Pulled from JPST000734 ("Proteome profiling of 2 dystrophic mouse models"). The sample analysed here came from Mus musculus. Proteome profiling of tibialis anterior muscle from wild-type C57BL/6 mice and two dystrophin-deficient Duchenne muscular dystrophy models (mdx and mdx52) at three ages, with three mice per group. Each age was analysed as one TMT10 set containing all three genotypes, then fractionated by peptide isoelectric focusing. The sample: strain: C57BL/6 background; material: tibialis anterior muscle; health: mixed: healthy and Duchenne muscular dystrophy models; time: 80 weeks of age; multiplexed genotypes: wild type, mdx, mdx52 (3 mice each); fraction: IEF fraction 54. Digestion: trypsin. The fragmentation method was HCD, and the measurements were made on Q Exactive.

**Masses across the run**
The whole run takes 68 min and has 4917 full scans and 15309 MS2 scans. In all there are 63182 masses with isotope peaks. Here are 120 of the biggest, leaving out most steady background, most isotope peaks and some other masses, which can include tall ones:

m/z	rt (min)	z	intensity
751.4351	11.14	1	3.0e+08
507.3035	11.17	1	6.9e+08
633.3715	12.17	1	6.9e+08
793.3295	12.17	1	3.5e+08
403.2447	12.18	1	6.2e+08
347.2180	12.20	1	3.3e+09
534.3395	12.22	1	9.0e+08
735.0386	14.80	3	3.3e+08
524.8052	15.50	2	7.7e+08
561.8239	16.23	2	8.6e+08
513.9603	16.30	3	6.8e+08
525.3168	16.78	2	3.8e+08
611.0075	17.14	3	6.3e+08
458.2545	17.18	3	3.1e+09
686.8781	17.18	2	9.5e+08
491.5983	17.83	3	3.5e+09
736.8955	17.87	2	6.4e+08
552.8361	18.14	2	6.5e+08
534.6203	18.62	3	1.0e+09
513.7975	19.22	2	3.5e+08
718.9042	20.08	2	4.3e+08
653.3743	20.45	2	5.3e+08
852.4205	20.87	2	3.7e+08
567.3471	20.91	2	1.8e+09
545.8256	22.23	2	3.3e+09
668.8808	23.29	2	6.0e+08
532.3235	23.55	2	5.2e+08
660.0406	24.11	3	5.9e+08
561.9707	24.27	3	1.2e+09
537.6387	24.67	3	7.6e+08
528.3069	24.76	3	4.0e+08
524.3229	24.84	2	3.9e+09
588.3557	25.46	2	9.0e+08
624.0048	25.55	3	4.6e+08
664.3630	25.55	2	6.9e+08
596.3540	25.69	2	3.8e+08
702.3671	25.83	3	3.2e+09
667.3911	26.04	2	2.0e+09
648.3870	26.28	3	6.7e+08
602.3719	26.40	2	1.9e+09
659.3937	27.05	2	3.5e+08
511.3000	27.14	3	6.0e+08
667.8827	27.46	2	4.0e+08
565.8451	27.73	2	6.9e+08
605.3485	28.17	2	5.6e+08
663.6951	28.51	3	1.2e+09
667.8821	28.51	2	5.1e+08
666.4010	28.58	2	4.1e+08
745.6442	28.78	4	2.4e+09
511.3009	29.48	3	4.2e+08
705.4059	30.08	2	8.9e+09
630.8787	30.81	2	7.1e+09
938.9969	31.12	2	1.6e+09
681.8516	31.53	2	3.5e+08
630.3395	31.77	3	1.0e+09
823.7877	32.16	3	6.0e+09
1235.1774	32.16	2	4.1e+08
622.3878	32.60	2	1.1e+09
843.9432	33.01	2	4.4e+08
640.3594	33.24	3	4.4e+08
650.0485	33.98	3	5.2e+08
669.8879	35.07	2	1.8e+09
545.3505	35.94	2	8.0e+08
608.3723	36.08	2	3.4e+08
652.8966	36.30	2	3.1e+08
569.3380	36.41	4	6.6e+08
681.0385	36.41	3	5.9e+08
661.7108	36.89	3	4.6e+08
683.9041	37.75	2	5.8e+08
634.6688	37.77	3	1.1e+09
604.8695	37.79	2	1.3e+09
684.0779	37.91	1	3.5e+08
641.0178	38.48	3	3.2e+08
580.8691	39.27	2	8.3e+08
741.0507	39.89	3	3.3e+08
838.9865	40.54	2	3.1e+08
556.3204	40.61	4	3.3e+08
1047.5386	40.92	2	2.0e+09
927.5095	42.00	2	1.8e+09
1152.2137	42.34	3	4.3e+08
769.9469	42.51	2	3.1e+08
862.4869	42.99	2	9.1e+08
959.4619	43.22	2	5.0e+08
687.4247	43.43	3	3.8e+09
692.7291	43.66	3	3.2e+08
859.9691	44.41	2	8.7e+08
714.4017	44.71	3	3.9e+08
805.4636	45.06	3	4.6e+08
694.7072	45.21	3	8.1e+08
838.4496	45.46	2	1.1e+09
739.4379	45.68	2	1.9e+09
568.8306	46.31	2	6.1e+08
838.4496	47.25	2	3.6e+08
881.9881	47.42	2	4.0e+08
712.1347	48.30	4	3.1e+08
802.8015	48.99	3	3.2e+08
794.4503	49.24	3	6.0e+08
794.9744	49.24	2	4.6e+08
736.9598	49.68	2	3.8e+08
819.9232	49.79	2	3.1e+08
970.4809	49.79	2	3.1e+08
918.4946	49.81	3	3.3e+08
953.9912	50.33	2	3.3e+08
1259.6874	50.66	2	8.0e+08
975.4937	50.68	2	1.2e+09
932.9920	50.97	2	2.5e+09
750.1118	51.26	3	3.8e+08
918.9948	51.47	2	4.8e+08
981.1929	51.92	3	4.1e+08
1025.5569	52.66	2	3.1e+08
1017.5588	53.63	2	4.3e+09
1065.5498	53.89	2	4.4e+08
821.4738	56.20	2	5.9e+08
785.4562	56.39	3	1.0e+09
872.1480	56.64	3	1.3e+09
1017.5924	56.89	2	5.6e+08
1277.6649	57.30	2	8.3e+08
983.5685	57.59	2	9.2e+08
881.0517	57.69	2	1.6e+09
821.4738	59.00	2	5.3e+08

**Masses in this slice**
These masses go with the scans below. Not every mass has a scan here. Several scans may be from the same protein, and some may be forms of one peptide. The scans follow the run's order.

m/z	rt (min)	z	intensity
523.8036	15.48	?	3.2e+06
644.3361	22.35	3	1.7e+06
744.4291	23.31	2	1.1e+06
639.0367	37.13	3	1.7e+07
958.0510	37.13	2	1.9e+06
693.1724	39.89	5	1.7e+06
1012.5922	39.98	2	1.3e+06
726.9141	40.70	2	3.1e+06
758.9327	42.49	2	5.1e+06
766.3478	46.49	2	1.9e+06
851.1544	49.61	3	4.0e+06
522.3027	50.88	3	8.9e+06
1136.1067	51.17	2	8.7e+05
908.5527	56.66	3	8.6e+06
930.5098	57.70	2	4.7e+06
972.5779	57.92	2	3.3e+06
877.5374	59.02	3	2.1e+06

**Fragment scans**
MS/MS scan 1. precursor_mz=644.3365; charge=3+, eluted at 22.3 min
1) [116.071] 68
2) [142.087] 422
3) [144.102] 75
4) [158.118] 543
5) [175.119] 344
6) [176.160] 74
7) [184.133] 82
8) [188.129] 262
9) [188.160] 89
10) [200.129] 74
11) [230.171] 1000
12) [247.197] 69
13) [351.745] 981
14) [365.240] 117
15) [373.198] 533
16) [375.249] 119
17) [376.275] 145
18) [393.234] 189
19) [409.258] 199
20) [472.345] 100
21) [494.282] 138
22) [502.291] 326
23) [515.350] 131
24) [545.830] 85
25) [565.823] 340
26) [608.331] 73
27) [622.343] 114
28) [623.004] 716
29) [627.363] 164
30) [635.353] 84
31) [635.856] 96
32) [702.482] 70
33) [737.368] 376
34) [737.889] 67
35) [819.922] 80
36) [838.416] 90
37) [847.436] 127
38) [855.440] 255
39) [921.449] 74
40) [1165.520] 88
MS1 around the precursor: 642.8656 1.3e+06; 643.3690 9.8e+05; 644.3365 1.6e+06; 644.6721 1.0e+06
Ions assigned: 175.119 y1 +R, 702.482 y4 +AVK[TMT6plex], 351.745 y4²⁺, 409.258 y5²⁺ +D, 393.234 b1 +[TMT6plex]-Y, 494.282 b2 +T, 622.343 b3 +Q, 737.368 b4 +D, 838.416 b5 +T, 515.350 y2-NH3, 921.449 b6-CH4SO, 1165.520 b8-CH4SO, 365.240 a1, 623.004 prec-CH4SO³⁺, 230.171 intact tag
Best hit: [TMT6plex]-YTQDTM[Oxidation]EDAVK[TMT6plex]R
Certainty: firm, 99%
Also possible: -

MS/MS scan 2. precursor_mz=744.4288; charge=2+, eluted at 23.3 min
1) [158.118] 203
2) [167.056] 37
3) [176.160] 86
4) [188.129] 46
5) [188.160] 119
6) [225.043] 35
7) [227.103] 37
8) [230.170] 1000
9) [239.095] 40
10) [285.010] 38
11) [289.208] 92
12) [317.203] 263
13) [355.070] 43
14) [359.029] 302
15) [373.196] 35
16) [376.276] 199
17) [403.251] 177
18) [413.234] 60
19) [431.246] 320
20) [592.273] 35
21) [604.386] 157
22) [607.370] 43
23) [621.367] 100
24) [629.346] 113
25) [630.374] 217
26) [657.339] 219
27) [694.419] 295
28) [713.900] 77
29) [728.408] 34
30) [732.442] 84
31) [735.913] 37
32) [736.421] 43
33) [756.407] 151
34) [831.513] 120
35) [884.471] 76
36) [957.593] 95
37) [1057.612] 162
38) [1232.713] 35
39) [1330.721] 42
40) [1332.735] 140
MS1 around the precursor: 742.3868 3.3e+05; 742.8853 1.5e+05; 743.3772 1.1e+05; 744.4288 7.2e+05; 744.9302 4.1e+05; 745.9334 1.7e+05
Ions assigned: 376.276 y1 +K[TMT6plex], 604.386 y2 +K[Succinyl], 732.442 y3 +Q, 831.513 y4 +V, 1057.612 y6 +PE, 317.203 b1 +[TMT6plex]-S, 431.246 b2 +N, 657.339 b4 +PE, 756.407 b5 +V, 884.471 b6 +Q, 413.234 b2-H2O, 289.208 a1, 403.251 a2, 629.346 a4, 735.913 prec-NH3²⁺, 230.170 intact tag, 736.421 prec-NH3²⁺ iso1
Best hit: [TMT6plex]-SNPEVQK[Succinyl]K[TMT6plex]
Certainty: good, 90%
Also possible: -

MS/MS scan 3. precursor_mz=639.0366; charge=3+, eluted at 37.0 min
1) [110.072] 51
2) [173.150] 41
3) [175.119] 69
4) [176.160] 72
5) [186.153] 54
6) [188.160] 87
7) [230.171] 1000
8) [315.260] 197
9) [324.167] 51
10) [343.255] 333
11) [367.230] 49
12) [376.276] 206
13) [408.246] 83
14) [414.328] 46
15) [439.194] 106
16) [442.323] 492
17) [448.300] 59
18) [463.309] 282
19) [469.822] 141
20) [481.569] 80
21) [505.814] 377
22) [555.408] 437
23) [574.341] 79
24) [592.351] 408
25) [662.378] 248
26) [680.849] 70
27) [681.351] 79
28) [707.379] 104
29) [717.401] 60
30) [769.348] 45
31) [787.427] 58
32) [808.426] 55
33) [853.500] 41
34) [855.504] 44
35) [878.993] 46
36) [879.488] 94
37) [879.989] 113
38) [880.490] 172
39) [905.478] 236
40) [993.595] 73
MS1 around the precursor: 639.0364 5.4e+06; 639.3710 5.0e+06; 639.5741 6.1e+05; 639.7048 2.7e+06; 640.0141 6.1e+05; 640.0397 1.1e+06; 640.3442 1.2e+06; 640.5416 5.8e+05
Ions assigned: 376.276 y1 +K[TMT6plex], 463.309 y2 +S, 592.351 y3 +E, 707.379 y4 +D, 808.426 y5 +T, 905.478 y6 +P, 680.849 y10²⁺, 343.255 b1 +[TMT6plex]-L, 442.323 b2 +V, 555.408 b3 +I, 448.300 b6²⁺ +PSR, 505.814 b7²⁺ +D, 662.378 b10²⁺ +PTD, 574.341 y3-H2O, 993.595 b7-NH3, 315.260 a1, 414.328 a2, 230.171 intact tag, 681.351 y10²⁺ iso1
Best hit: [TMT6plex]-LVIPSRDPTDESK[TMT6plex]
Certainty: firm, 99%
Also possible: -

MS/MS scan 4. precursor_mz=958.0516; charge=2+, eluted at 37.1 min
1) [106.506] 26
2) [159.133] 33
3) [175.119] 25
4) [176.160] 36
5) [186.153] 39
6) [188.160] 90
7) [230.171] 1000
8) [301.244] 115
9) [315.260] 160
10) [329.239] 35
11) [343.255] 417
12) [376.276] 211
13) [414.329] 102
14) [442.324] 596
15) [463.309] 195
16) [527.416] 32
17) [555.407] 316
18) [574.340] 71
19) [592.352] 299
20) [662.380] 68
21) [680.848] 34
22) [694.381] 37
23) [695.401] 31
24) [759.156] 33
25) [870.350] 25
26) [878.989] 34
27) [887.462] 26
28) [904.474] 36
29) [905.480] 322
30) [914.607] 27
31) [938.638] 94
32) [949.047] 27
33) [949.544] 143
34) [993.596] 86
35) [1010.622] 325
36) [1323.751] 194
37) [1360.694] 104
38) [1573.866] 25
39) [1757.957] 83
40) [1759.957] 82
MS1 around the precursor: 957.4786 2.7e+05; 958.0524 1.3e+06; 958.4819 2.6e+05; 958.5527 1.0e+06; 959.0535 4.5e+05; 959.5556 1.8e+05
The same neutral mass as scan 3, in a different charge state and at about the same time. The peaks in common include scan 3's b2, b3, b10²⁺, y1, y2, y3, y6 and y10²⁺.
Ions assigned: 376.276 y1 +K[TMT6plex], 463.309 y2 +S, 592.352 y3 +E, 905.480 y6 +PTD, 1360.694 y10, 680.848 y10²⁺, 343.255 b1 +[TMT6plex]-L, 442.324 b2 +V, 555.407 b3 +I, 1010.622 b7, 1323.751 b10 +PTD, 662.380 b10²⁺, 574.340 y3-H2O, 887.462 y6-H2O, 993.596 b7-NH3, 315.260 a1, 414.329 a2, 527.416 a3, 949.047 prec-H2O²⁺, 949.544 prec-NH3²⁺, 230.171 intact tag
Best hit: [TMT6plex]-LVIPSRDPTDESK[TMT6plex]
Certainty: firm, 99%
Also possible: -

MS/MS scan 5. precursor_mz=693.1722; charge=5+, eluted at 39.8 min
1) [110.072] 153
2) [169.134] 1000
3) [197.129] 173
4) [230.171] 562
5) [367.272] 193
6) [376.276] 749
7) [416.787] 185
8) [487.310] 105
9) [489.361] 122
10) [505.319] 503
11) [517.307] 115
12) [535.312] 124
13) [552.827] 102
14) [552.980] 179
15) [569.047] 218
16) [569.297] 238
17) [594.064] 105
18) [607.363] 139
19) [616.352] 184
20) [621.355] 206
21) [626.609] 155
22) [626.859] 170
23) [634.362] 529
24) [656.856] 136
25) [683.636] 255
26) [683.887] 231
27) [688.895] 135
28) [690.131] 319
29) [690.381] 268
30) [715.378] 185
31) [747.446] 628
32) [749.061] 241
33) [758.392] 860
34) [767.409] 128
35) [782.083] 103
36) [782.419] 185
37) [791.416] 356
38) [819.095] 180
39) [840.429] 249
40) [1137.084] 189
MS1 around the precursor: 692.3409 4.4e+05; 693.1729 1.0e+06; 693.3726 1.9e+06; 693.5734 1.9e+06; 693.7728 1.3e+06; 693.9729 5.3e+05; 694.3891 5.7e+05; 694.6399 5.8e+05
Ions assigned: 376.276 y1 +K[TMT6plex], 505.319 y2 +E, 634.362 y3 +E, 747.446 y4 +L, 517.307 b4²⁺, 552.827 b5²⁺ +A, 621.355 b6²⁺ +H, 767.409 b8²⁺ +YE, 715.378 b13³⁺, 1137.084 b14²⁺ +E, 758.392 b14³⁺, 791.416 b15³⁺ +V, 840.429 b16³⁺ +M[Oxidation], 487.310 y2-H2O, 616.352 y3-H2O, 169.134 int(PV-CO), 197.129 int(PV), 110.072 H immonium, 230.171 intact tag
Best hit: [TMT6plex]-EK[TMT6plex]VW[Dioxidation]AHYEERPVEEVM[Oxidation]PVLEEK[TMT6plex]
Certainty: fair, 75%
Also possible: [TMT6plex]-EK[TMT6plex]VW[Dioxidation]AHYEERPVEEVMP[Oxidation]VLEEK[TMT6plex] - speculative, 10%
Positional isomers that this scan does not fully resolve.

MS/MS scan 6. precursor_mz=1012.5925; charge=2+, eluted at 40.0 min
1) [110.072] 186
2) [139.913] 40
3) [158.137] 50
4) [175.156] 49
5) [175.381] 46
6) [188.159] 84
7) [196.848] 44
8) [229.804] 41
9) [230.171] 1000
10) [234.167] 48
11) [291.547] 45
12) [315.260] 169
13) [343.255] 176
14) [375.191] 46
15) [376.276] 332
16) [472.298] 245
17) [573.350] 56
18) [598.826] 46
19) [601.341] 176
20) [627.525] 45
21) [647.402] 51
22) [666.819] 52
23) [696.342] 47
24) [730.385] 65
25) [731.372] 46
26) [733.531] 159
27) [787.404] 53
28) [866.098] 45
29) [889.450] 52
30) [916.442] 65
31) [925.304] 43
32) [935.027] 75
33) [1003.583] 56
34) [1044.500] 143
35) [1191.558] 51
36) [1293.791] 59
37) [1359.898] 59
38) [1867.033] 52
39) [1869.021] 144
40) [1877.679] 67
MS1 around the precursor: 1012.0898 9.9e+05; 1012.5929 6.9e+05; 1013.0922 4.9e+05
Ions assigned: 376.276 y1 +K[TMT6plex], 733.531 y2 +K[TMT6plex], 1293.791 y7, 647.402 y7²⁺, 343.255 b1 +[TMT6plex]-L, 472.298 b2 +E, 601.341 b3 +E, 730.385 b4 +E, 787.404 b5 +G, 916.442 b6 +E, 1044.500 b7 +Q, 1191.558 b8 +F, 315.260 a1, 573.350 a3, 1003.583 prec-NH3²⁺, 230.171 intact tag
Best hit: [TMT6plex]-LEEEGEQFVK[TMT6plex]K[TMT6plex] picked at isotope +1
Certainty: firm, 99%
Also possible: -

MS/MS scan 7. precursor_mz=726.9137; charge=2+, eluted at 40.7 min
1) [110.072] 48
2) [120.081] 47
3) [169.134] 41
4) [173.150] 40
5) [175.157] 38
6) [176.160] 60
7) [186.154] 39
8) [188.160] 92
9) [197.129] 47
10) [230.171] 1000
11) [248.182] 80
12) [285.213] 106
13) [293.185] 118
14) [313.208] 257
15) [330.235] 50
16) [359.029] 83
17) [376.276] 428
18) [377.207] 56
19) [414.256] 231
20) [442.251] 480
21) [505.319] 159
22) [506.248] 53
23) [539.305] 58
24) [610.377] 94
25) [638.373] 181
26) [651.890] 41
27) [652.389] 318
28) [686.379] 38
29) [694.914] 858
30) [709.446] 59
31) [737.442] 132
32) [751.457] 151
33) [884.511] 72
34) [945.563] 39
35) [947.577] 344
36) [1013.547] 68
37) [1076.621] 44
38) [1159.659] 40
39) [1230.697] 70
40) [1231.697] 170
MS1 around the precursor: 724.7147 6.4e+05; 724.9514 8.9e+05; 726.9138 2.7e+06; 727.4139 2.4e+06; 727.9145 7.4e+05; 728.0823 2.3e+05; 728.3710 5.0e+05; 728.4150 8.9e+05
Ions assigned: 376.276 y1 +K[TMT6plex], 505.319 y2 +E, 652.389 y3 +F, 751.457 y4 +V, 947.577 y6 +PV, 1076.621 y7 +E, 377.207 b1 +[TMT6plex]-M[Oxidation], 506.248 b2 +E, 442.251 b2-CH4SO, 539.305 b3-CH4SO, 638.373 b4-CH4SO, 737.442 b5-CH4SO, 884.511 b6-CH4SO, 1013.547 b7-CH4SO, 694.914 prec-CH4SO²⁺, 120.081 F immonium, 230.171 intact tag
Best hit: [TMT6plex]-M[Oxidation]EPVVFEK[TMT6plex]
Certainty: firm, 99%
Also possible: -

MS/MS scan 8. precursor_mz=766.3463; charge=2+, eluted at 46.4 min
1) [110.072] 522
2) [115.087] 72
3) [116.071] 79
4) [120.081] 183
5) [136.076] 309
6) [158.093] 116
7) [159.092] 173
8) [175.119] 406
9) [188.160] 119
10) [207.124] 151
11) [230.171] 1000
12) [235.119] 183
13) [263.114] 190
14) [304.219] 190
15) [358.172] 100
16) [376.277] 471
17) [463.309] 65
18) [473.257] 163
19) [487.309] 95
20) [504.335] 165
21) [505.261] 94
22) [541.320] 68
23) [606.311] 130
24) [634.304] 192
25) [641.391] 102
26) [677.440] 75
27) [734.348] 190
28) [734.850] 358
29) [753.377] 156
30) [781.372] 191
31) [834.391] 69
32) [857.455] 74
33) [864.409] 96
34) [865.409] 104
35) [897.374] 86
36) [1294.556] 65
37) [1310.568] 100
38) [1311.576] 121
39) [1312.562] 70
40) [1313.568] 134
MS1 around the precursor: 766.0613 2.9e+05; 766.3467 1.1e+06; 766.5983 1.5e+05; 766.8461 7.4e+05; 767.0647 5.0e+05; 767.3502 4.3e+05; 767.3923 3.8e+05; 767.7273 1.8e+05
Ions assigned: 175.119 y1 +R, 505.261 b2 +[TMT6plex]-GW[Dioxidation], 634.304 b3 +E, 781.372 b4 +F, 158.093 y1-NH3, 834.391 y6-CH4SO, 864.409 b5-CH4SO, 606.311 a3, 753.377 a4, 734.348 prec-CH4SO²⁺, 120.081 F immonium, 159.092 W immonium, 230.171 intact tag, 865.409 b5-CH4SO iso1
Best hit: [TMT6plex]-GW[Dioxidation]EFM[Oxidation]WNER
Certainty: fair, 80%
Also possible: [TMT6plex]-GW[Dioxidation]EFMW[Oxidation]NER - speculative, 5%
Positional isomers that this scan does not fully resolve.

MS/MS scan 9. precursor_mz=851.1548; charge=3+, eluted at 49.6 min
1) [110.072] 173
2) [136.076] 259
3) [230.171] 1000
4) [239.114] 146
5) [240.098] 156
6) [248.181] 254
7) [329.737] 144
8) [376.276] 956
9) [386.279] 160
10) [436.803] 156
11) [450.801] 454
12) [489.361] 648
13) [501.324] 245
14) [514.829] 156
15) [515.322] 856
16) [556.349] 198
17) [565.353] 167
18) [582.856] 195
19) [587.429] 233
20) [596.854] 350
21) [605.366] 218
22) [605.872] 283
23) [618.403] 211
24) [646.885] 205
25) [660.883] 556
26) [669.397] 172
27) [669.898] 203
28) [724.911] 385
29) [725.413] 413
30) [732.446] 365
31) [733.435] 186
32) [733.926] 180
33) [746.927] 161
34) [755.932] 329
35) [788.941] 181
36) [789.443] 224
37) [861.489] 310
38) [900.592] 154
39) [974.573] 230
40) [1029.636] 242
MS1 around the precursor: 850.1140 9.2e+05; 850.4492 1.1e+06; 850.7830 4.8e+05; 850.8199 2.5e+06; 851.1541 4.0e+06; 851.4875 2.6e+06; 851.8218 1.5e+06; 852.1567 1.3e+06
Ions assigned: 376.276 y1 +K[TMT6plex], 489.361 y2 +L, 618.403 y3 +E, 732.446 y4 +N, 861.489 y5 +E, 974.573 y6 +L, 587.429 b1 +[TMT6plex]-K[TMT6plex], 329.737 b2²⁺ +A, 386.279 b3²⁺ +L, 900.592 b4 +E, 450.801 b4²⁺, 1029.636 b5 +E, 515.322 b5²⁺, 596.854 b6²⁺ +Y, 660.883 b7²⁺ +Q, 724.911 b8²⁺ +Q, 788.941 b9²⁺ +Q, 136.076 Y immonium, 230.171 intact tag, 725.413 b8²⁺ iso1, 789.443 b9²⁺ iso1
Best hit: [TMT6plex]-K[TMT6plex]ALEEYQQQLENELK[TMT6plex] picked at isotope +1
Certainty: firm, 99%
Also possible: -

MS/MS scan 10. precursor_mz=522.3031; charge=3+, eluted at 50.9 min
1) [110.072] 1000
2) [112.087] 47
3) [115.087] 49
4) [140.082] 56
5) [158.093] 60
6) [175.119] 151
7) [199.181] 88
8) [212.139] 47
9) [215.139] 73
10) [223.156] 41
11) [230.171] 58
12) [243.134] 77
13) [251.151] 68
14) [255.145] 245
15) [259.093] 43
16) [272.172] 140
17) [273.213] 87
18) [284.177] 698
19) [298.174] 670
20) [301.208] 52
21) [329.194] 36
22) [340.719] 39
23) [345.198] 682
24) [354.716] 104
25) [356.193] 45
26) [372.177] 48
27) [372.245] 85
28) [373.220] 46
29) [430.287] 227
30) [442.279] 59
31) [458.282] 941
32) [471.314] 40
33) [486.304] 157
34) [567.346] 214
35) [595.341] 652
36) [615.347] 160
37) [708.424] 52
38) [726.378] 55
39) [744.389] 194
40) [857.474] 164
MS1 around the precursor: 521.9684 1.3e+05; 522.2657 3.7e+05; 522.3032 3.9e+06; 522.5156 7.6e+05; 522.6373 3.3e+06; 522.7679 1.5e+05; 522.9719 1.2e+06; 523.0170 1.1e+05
Ions assigned: 175.119 y1 +R, 272.172 y2 +P, 373.220 y3 +T, 486.304 y4 +I, 615.347 y5 +E, 744.389 y6 +E, 857.474 y7 +L, 345.198 b1 +[TMT6plex]-D, 458.282 b2 +L, 595.341 b3 +H, 298.174 b3²⁺, 708.424 b4 +L, 354.716 b4²⁺, 158.093 y1-NH3, 255.145 y2-NH3, 356.193 y3-NH3, 726.378 y6-H2O, 430.287 a2, 567.346 a3, 215.139 int(IT), 223.156 int(LH-CO), 243.134 int(LE), 251.151 int(LH), 259.093 int(EE), 372.177 int(LEE), 110.072 H immonium, 112.087 R-NH3 immonium, 230.171 intact tag
Best hit: [TMT6plex]-DLHLLEEITPR
Certainty: firm, 99%
Also possible: -

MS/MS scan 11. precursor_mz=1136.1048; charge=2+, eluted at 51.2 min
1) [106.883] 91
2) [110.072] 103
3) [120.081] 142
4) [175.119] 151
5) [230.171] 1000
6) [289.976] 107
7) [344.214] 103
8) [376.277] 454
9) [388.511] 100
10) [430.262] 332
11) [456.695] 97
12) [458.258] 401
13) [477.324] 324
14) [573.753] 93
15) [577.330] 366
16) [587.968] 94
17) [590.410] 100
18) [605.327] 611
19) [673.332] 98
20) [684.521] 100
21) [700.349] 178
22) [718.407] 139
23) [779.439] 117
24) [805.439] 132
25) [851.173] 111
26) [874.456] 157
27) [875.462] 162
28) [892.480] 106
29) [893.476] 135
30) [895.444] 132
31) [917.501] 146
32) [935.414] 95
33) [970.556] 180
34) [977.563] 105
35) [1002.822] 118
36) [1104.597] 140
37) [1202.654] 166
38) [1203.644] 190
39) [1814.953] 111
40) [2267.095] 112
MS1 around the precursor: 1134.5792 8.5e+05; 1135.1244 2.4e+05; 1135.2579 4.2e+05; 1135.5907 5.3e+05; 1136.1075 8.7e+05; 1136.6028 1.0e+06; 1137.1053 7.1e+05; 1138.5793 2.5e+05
Ions assigned: 376.277 y1 +K[TMT6plex], 477.324 y2 +T, 590.410 y3 +L, 344.214 b1 +[TMT6plex]-N, 458.258 b2 +N, 605.327 b3 +F, 718.407 b4 +L, 805.439 b5 +S, 892.480 b6 +S, 1202.654 y9-CH4SO, 874.456 b6-H2O, 430.262 a2, 577.330 a3, 120.081 F immonium, 230.171 intact tag, 875.462 b6-H2O iso1
Best hit: [TMT6plex]-NNFLSSLPEEM[Oxidation]SSLTK[TMT6plex]
Certainty: firm, 99%
Also possible: -

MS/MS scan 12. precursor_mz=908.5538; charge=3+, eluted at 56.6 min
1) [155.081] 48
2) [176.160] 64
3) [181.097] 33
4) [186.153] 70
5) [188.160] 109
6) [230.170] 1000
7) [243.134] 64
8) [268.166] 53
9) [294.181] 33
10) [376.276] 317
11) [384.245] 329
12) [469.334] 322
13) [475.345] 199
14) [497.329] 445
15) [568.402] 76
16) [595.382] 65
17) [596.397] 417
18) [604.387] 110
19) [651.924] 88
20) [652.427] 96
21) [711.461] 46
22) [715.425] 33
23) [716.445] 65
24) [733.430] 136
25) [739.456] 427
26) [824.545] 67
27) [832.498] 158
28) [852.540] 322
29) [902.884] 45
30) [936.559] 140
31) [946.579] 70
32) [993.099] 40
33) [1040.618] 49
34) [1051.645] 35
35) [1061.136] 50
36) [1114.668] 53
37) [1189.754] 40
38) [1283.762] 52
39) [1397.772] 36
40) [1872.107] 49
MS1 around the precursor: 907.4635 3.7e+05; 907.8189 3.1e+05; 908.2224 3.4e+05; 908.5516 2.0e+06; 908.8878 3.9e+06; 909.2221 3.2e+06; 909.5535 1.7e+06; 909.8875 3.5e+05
Ions assigned: 376.276 y1 +K[TMT6plex], 475.345 y2 +V, 604.387 y3 +E, 733.430 y4 +E, 832.498 y5 +V, 1189.754 y6 +K[TMT6plex], 595.382 y6²⁺, 651.924 y7²⁺ +L, 716.445 y8²⁺ +E, 1872.107 y12, 936.559 y12²⁺, 993.099 y13²⁺ +L, 384.245 b2 +[TMT6plex]-PG, 497.329 b3 +I, 596.397 b4 +V, 739.456 b5 +E[Methyl], 852.540 b6 +L, 946.579 b13²⁺, 294.181 y3-NH3²⁺, 715.425 y4-H2O, 469.334 a3, 568.402 a4, 711.461 a5, 824.545 a6, 902.884 prec-NH3³⁺, 243.134 int(VE[Methyl]), 230.170 intact tag, 652.427 y7²⁺ iso1
Best hit: [TMT6plex]-PGIVE[Methyl]LPTLEELK[TMT6plex]VEEVK[TMT6plex]
Certainty: good, 90%
Also possible: -

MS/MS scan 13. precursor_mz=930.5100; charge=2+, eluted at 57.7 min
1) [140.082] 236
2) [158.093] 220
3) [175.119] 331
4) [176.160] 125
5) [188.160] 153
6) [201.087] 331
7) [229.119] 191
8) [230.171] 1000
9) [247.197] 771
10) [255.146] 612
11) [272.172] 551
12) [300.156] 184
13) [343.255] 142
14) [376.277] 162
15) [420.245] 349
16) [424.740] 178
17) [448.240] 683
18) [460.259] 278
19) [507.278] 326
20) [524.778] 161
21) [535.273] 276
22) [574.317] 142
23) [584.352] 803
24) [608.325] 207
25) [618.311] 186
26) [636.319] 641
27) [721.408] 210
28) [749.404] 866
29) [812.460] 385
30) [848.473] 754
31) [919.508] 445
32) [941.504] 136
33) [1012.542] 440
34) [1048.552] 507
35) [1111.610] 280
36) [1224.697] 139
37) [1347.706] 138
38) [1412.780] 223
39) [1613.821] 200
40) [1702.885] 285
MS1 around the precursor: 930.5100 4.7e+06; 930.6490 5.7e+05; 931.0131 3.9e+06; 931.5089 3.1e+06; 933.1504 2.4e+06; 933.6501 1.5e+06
Ions assigned: 175.119 y1 +R, 272.172 y2 +P, 584.352 y5 +ALQ, 812.460 y7 +VE, 941.504 y8 +E, 1012.542 y9 +A, 1111.610 y10 +V, 1224.697 y11 +L, 1412.780 y13 +ST, 448.240 b1 +[TMT6plex]-W[Dioxidation], 535.273 b2 +S, 636.319 b3 +T, 749.404 b4 +L, 848.473 b5 +V, 919.508 b6 +A, 1048.552 b7 +E, 1347.706 b10 +VEA, 158.093 y1-NH3, 255.146 y2-NH3, 618.311 b3-H2O, 420.245 a1, 507.278 a2, 608.325 a3, 721.408 a4, 201.087 int(AE), 229.119 int(EV), 300.156 int(VAE), 230.171 intact tag
Best hit: [TMT6plex]-W[Dioxidation]STLVAEVEALQPR
Certainty: good, 90%
Also possible: -

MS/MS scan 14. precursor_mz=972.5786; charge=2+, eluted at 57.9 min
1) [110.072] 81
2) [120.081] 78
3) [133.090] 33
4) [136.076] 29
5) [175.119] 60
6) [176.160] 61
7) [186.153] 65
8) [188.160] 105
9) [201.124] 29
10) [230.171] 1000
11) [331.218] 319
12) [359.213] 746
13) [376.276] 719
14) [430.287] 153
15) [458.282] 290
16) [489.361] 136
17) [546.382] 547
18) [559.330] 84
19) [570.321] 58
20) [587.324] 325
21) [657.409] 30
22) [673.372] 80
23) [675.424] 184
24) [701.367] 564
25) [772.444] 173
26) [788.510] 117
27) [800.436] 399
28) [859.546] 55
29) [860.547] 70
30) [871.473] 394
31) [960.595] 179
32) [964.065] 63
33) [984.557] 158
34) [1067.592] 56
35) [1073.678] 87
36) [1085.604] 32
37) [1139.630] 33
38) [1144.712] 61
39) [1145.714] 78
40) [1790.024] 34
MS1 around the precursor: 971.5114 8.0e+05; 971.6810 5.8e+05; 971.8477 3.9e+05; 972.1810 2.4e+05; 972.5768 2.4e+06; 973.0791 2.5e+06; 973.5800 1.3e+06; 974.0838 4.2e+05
Ions assigned: 376.276 y1 +K[TMT6plex], 489.361 y2 +L, 546.382 y3 +G, 675.424 y4 +E, 788.510 y5 +L, 859.546 y6 +A, 960.595 y7 +T, 1073.678 y8 +I, 1144.712 y9 +A, 359.213 b1 +[TMT6plex]-E, 458.282 b2 +V, 587.324 b3 +E, 701.367 b4 +N, 800.436 b5 +V, 871.473 b6 +A, 984.557 b7 +I, 1085.604 b8 +T, 657.409 y4-H2O, 1067.592 b8-H2O, 331.218 a1, 430.287 a2, 559.330 a3, 673.372 a4, 772.444 a5, 964.065 prec-NH3²⁺, 230.171 intact tag, 1145.714 y9 iso1
Best hit: [TMT6plex]-EVENVAITALEGLK[TMT6plex]
Certainty: firm, 99%
Also possible: -

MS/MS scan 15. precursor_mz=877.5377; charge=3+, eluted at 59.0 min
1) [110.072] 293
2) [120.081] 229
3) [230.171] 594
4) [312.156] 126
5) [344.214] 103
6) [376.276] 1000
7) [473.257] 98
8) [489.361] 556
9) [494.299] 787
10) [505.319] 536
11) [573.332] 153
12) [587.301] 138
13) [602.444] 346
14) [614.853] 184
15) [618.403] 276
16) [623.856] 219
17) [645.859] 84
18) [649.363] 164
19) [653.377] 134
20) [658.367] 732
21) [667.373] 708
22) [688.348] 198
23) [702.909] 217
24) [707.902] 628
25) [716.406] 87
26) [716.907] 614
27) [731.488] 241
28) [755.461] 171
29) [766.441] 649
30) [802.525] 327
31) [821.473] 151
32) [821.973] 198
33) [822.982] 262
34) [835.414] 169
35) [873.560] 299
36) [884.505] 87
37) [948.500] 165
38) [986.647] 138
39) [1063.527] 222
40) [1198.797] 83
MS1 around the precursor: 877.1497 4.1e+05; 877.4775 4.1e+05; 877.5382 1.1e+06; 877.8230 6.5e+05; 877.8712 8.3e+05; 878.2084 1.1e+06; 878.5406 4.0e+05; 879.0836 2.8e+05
Ions assigned: 376.276 y1 +K[TMT6plex], 489.361 y2 +L, 602.444 y3 +L, 731.488 y4 +E, 802.525 y5 +A, 873.560 y6 +A, 986.647 y7 +I, 1198.797 y9 +VI, 494.299 b5²⁺, 573.332 b7²⁺ +GT, 623.856 b8²⁺ +T, 667.373 b9²⁺ +S, 716.907 b10²⁺ +V, 766.441 b11²⁺ +V, 822.982 b12²⁺ +I, 614.853 b8-H2O²⁺, 658.367 b9-H2O²⁺, 707.902 b10-H2O²⁺, 230.171 intact tag
Best hit: [TMT6plex]-K[TMT6plex]EVGDGTTSVVIIAAELLK[TMT6plex]
Certainty: firm, 99%
Also possible: -

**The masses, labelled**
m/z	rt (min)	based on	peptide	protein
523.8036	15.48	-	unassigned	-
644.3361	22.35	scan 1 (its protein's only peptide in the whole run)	[TMT6plex]-YTQDTM[Oxidation]EDAVK[TMT6plex]R	Vwa5a (rests on one peptide)
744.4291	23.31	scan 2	[TMT6plex]-SNPEVQK[Succinyl]K[TMT6plex]	Klhl41
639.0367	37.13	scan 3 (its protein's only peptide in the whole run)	[TMT6plex]-LVIPSRDPTDESK[TMT6plex]	Tns1 (rests on one peptide)
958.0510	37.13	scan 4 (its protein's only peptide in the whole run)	[TMT6plex]-LVIPSRDPTDESK[TMT6plex]	Tns1 (rests on one peptide)
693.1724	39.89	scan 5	[TMT6plex]-EK[TMT6plex]VW[Dioxidation]AHYEERPVEEVM[Oxidation]PVLEEK[TMT6plex] (site uncertain)	Snd1
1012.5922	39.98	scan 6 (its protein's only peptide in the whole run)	[TMT6plex]-LEEEGEQFVK[TMT6plex]K[TMT6plex] picked at isotope +1	Scp2 (rests on one peptide)
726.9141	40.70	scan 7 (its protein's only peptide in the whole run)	[TMT6plex]-M[Oxidation]EPVVFEK[TMT6plex]	Smap2 (rests on one peptide)
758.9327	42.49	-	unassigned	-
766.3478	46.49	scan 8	[TMT6plex]-GW[Dioxidation]EFM[Oxidation]WNER (site uncertain)	Ckmt2 (or a close relative)
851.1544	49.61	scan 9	[TMT6plex]-K[TMT6plex]ALEEYQQQLENELK[TMT6plex] picked at isotope +1	Utrn
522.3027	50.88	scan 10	[TMT6plex]-DLHLLEEITPR	Utrn
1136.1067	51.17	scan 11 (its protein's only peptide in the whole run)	[TMT6plex]-NNFLSSLPEEM[Oxidation]SSLTK[TMT6plex]	Lrrc40 (rests on one peptide)
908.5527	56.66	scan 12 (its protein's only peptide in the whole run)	[TMT6plex]-PGIVE[Methyl]LPTLEELK[TMT6plex]VEEVK[TMT6plex]	Ndufa8 (rests on one peptide)
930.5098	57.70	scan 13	[TMT6plex]-W[Dioxidation]STLVAEVEALQPR	Utrn
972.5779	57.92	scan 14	[TMT6plex]-EVENVAITALEGLK[TMT6plex]	Ckmt2
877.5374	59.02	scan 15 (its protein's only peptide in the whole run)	[TMT6plex]-K[TMT6plex]EVGDGTTSVVIIAAELLK[TMT6plex]	Tcp1 (rests on one peptide)

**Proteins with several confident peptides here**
- Scans 8 and 14: 2 peptides of Creatine kinase S-type, mitochondrial (Ckmt2, Q6P8J7). These scans cover residues 187-200 and 302-310 of its 419 residues. 1 of the peptides could also come from a close relative.
- Scans 9, 10 and 13: 3 peptides of Utrophin (Utrn, E9Q6R7). These scans cover residues 891-905, 1007-1017 and 2065-2078 of its 3430 residues.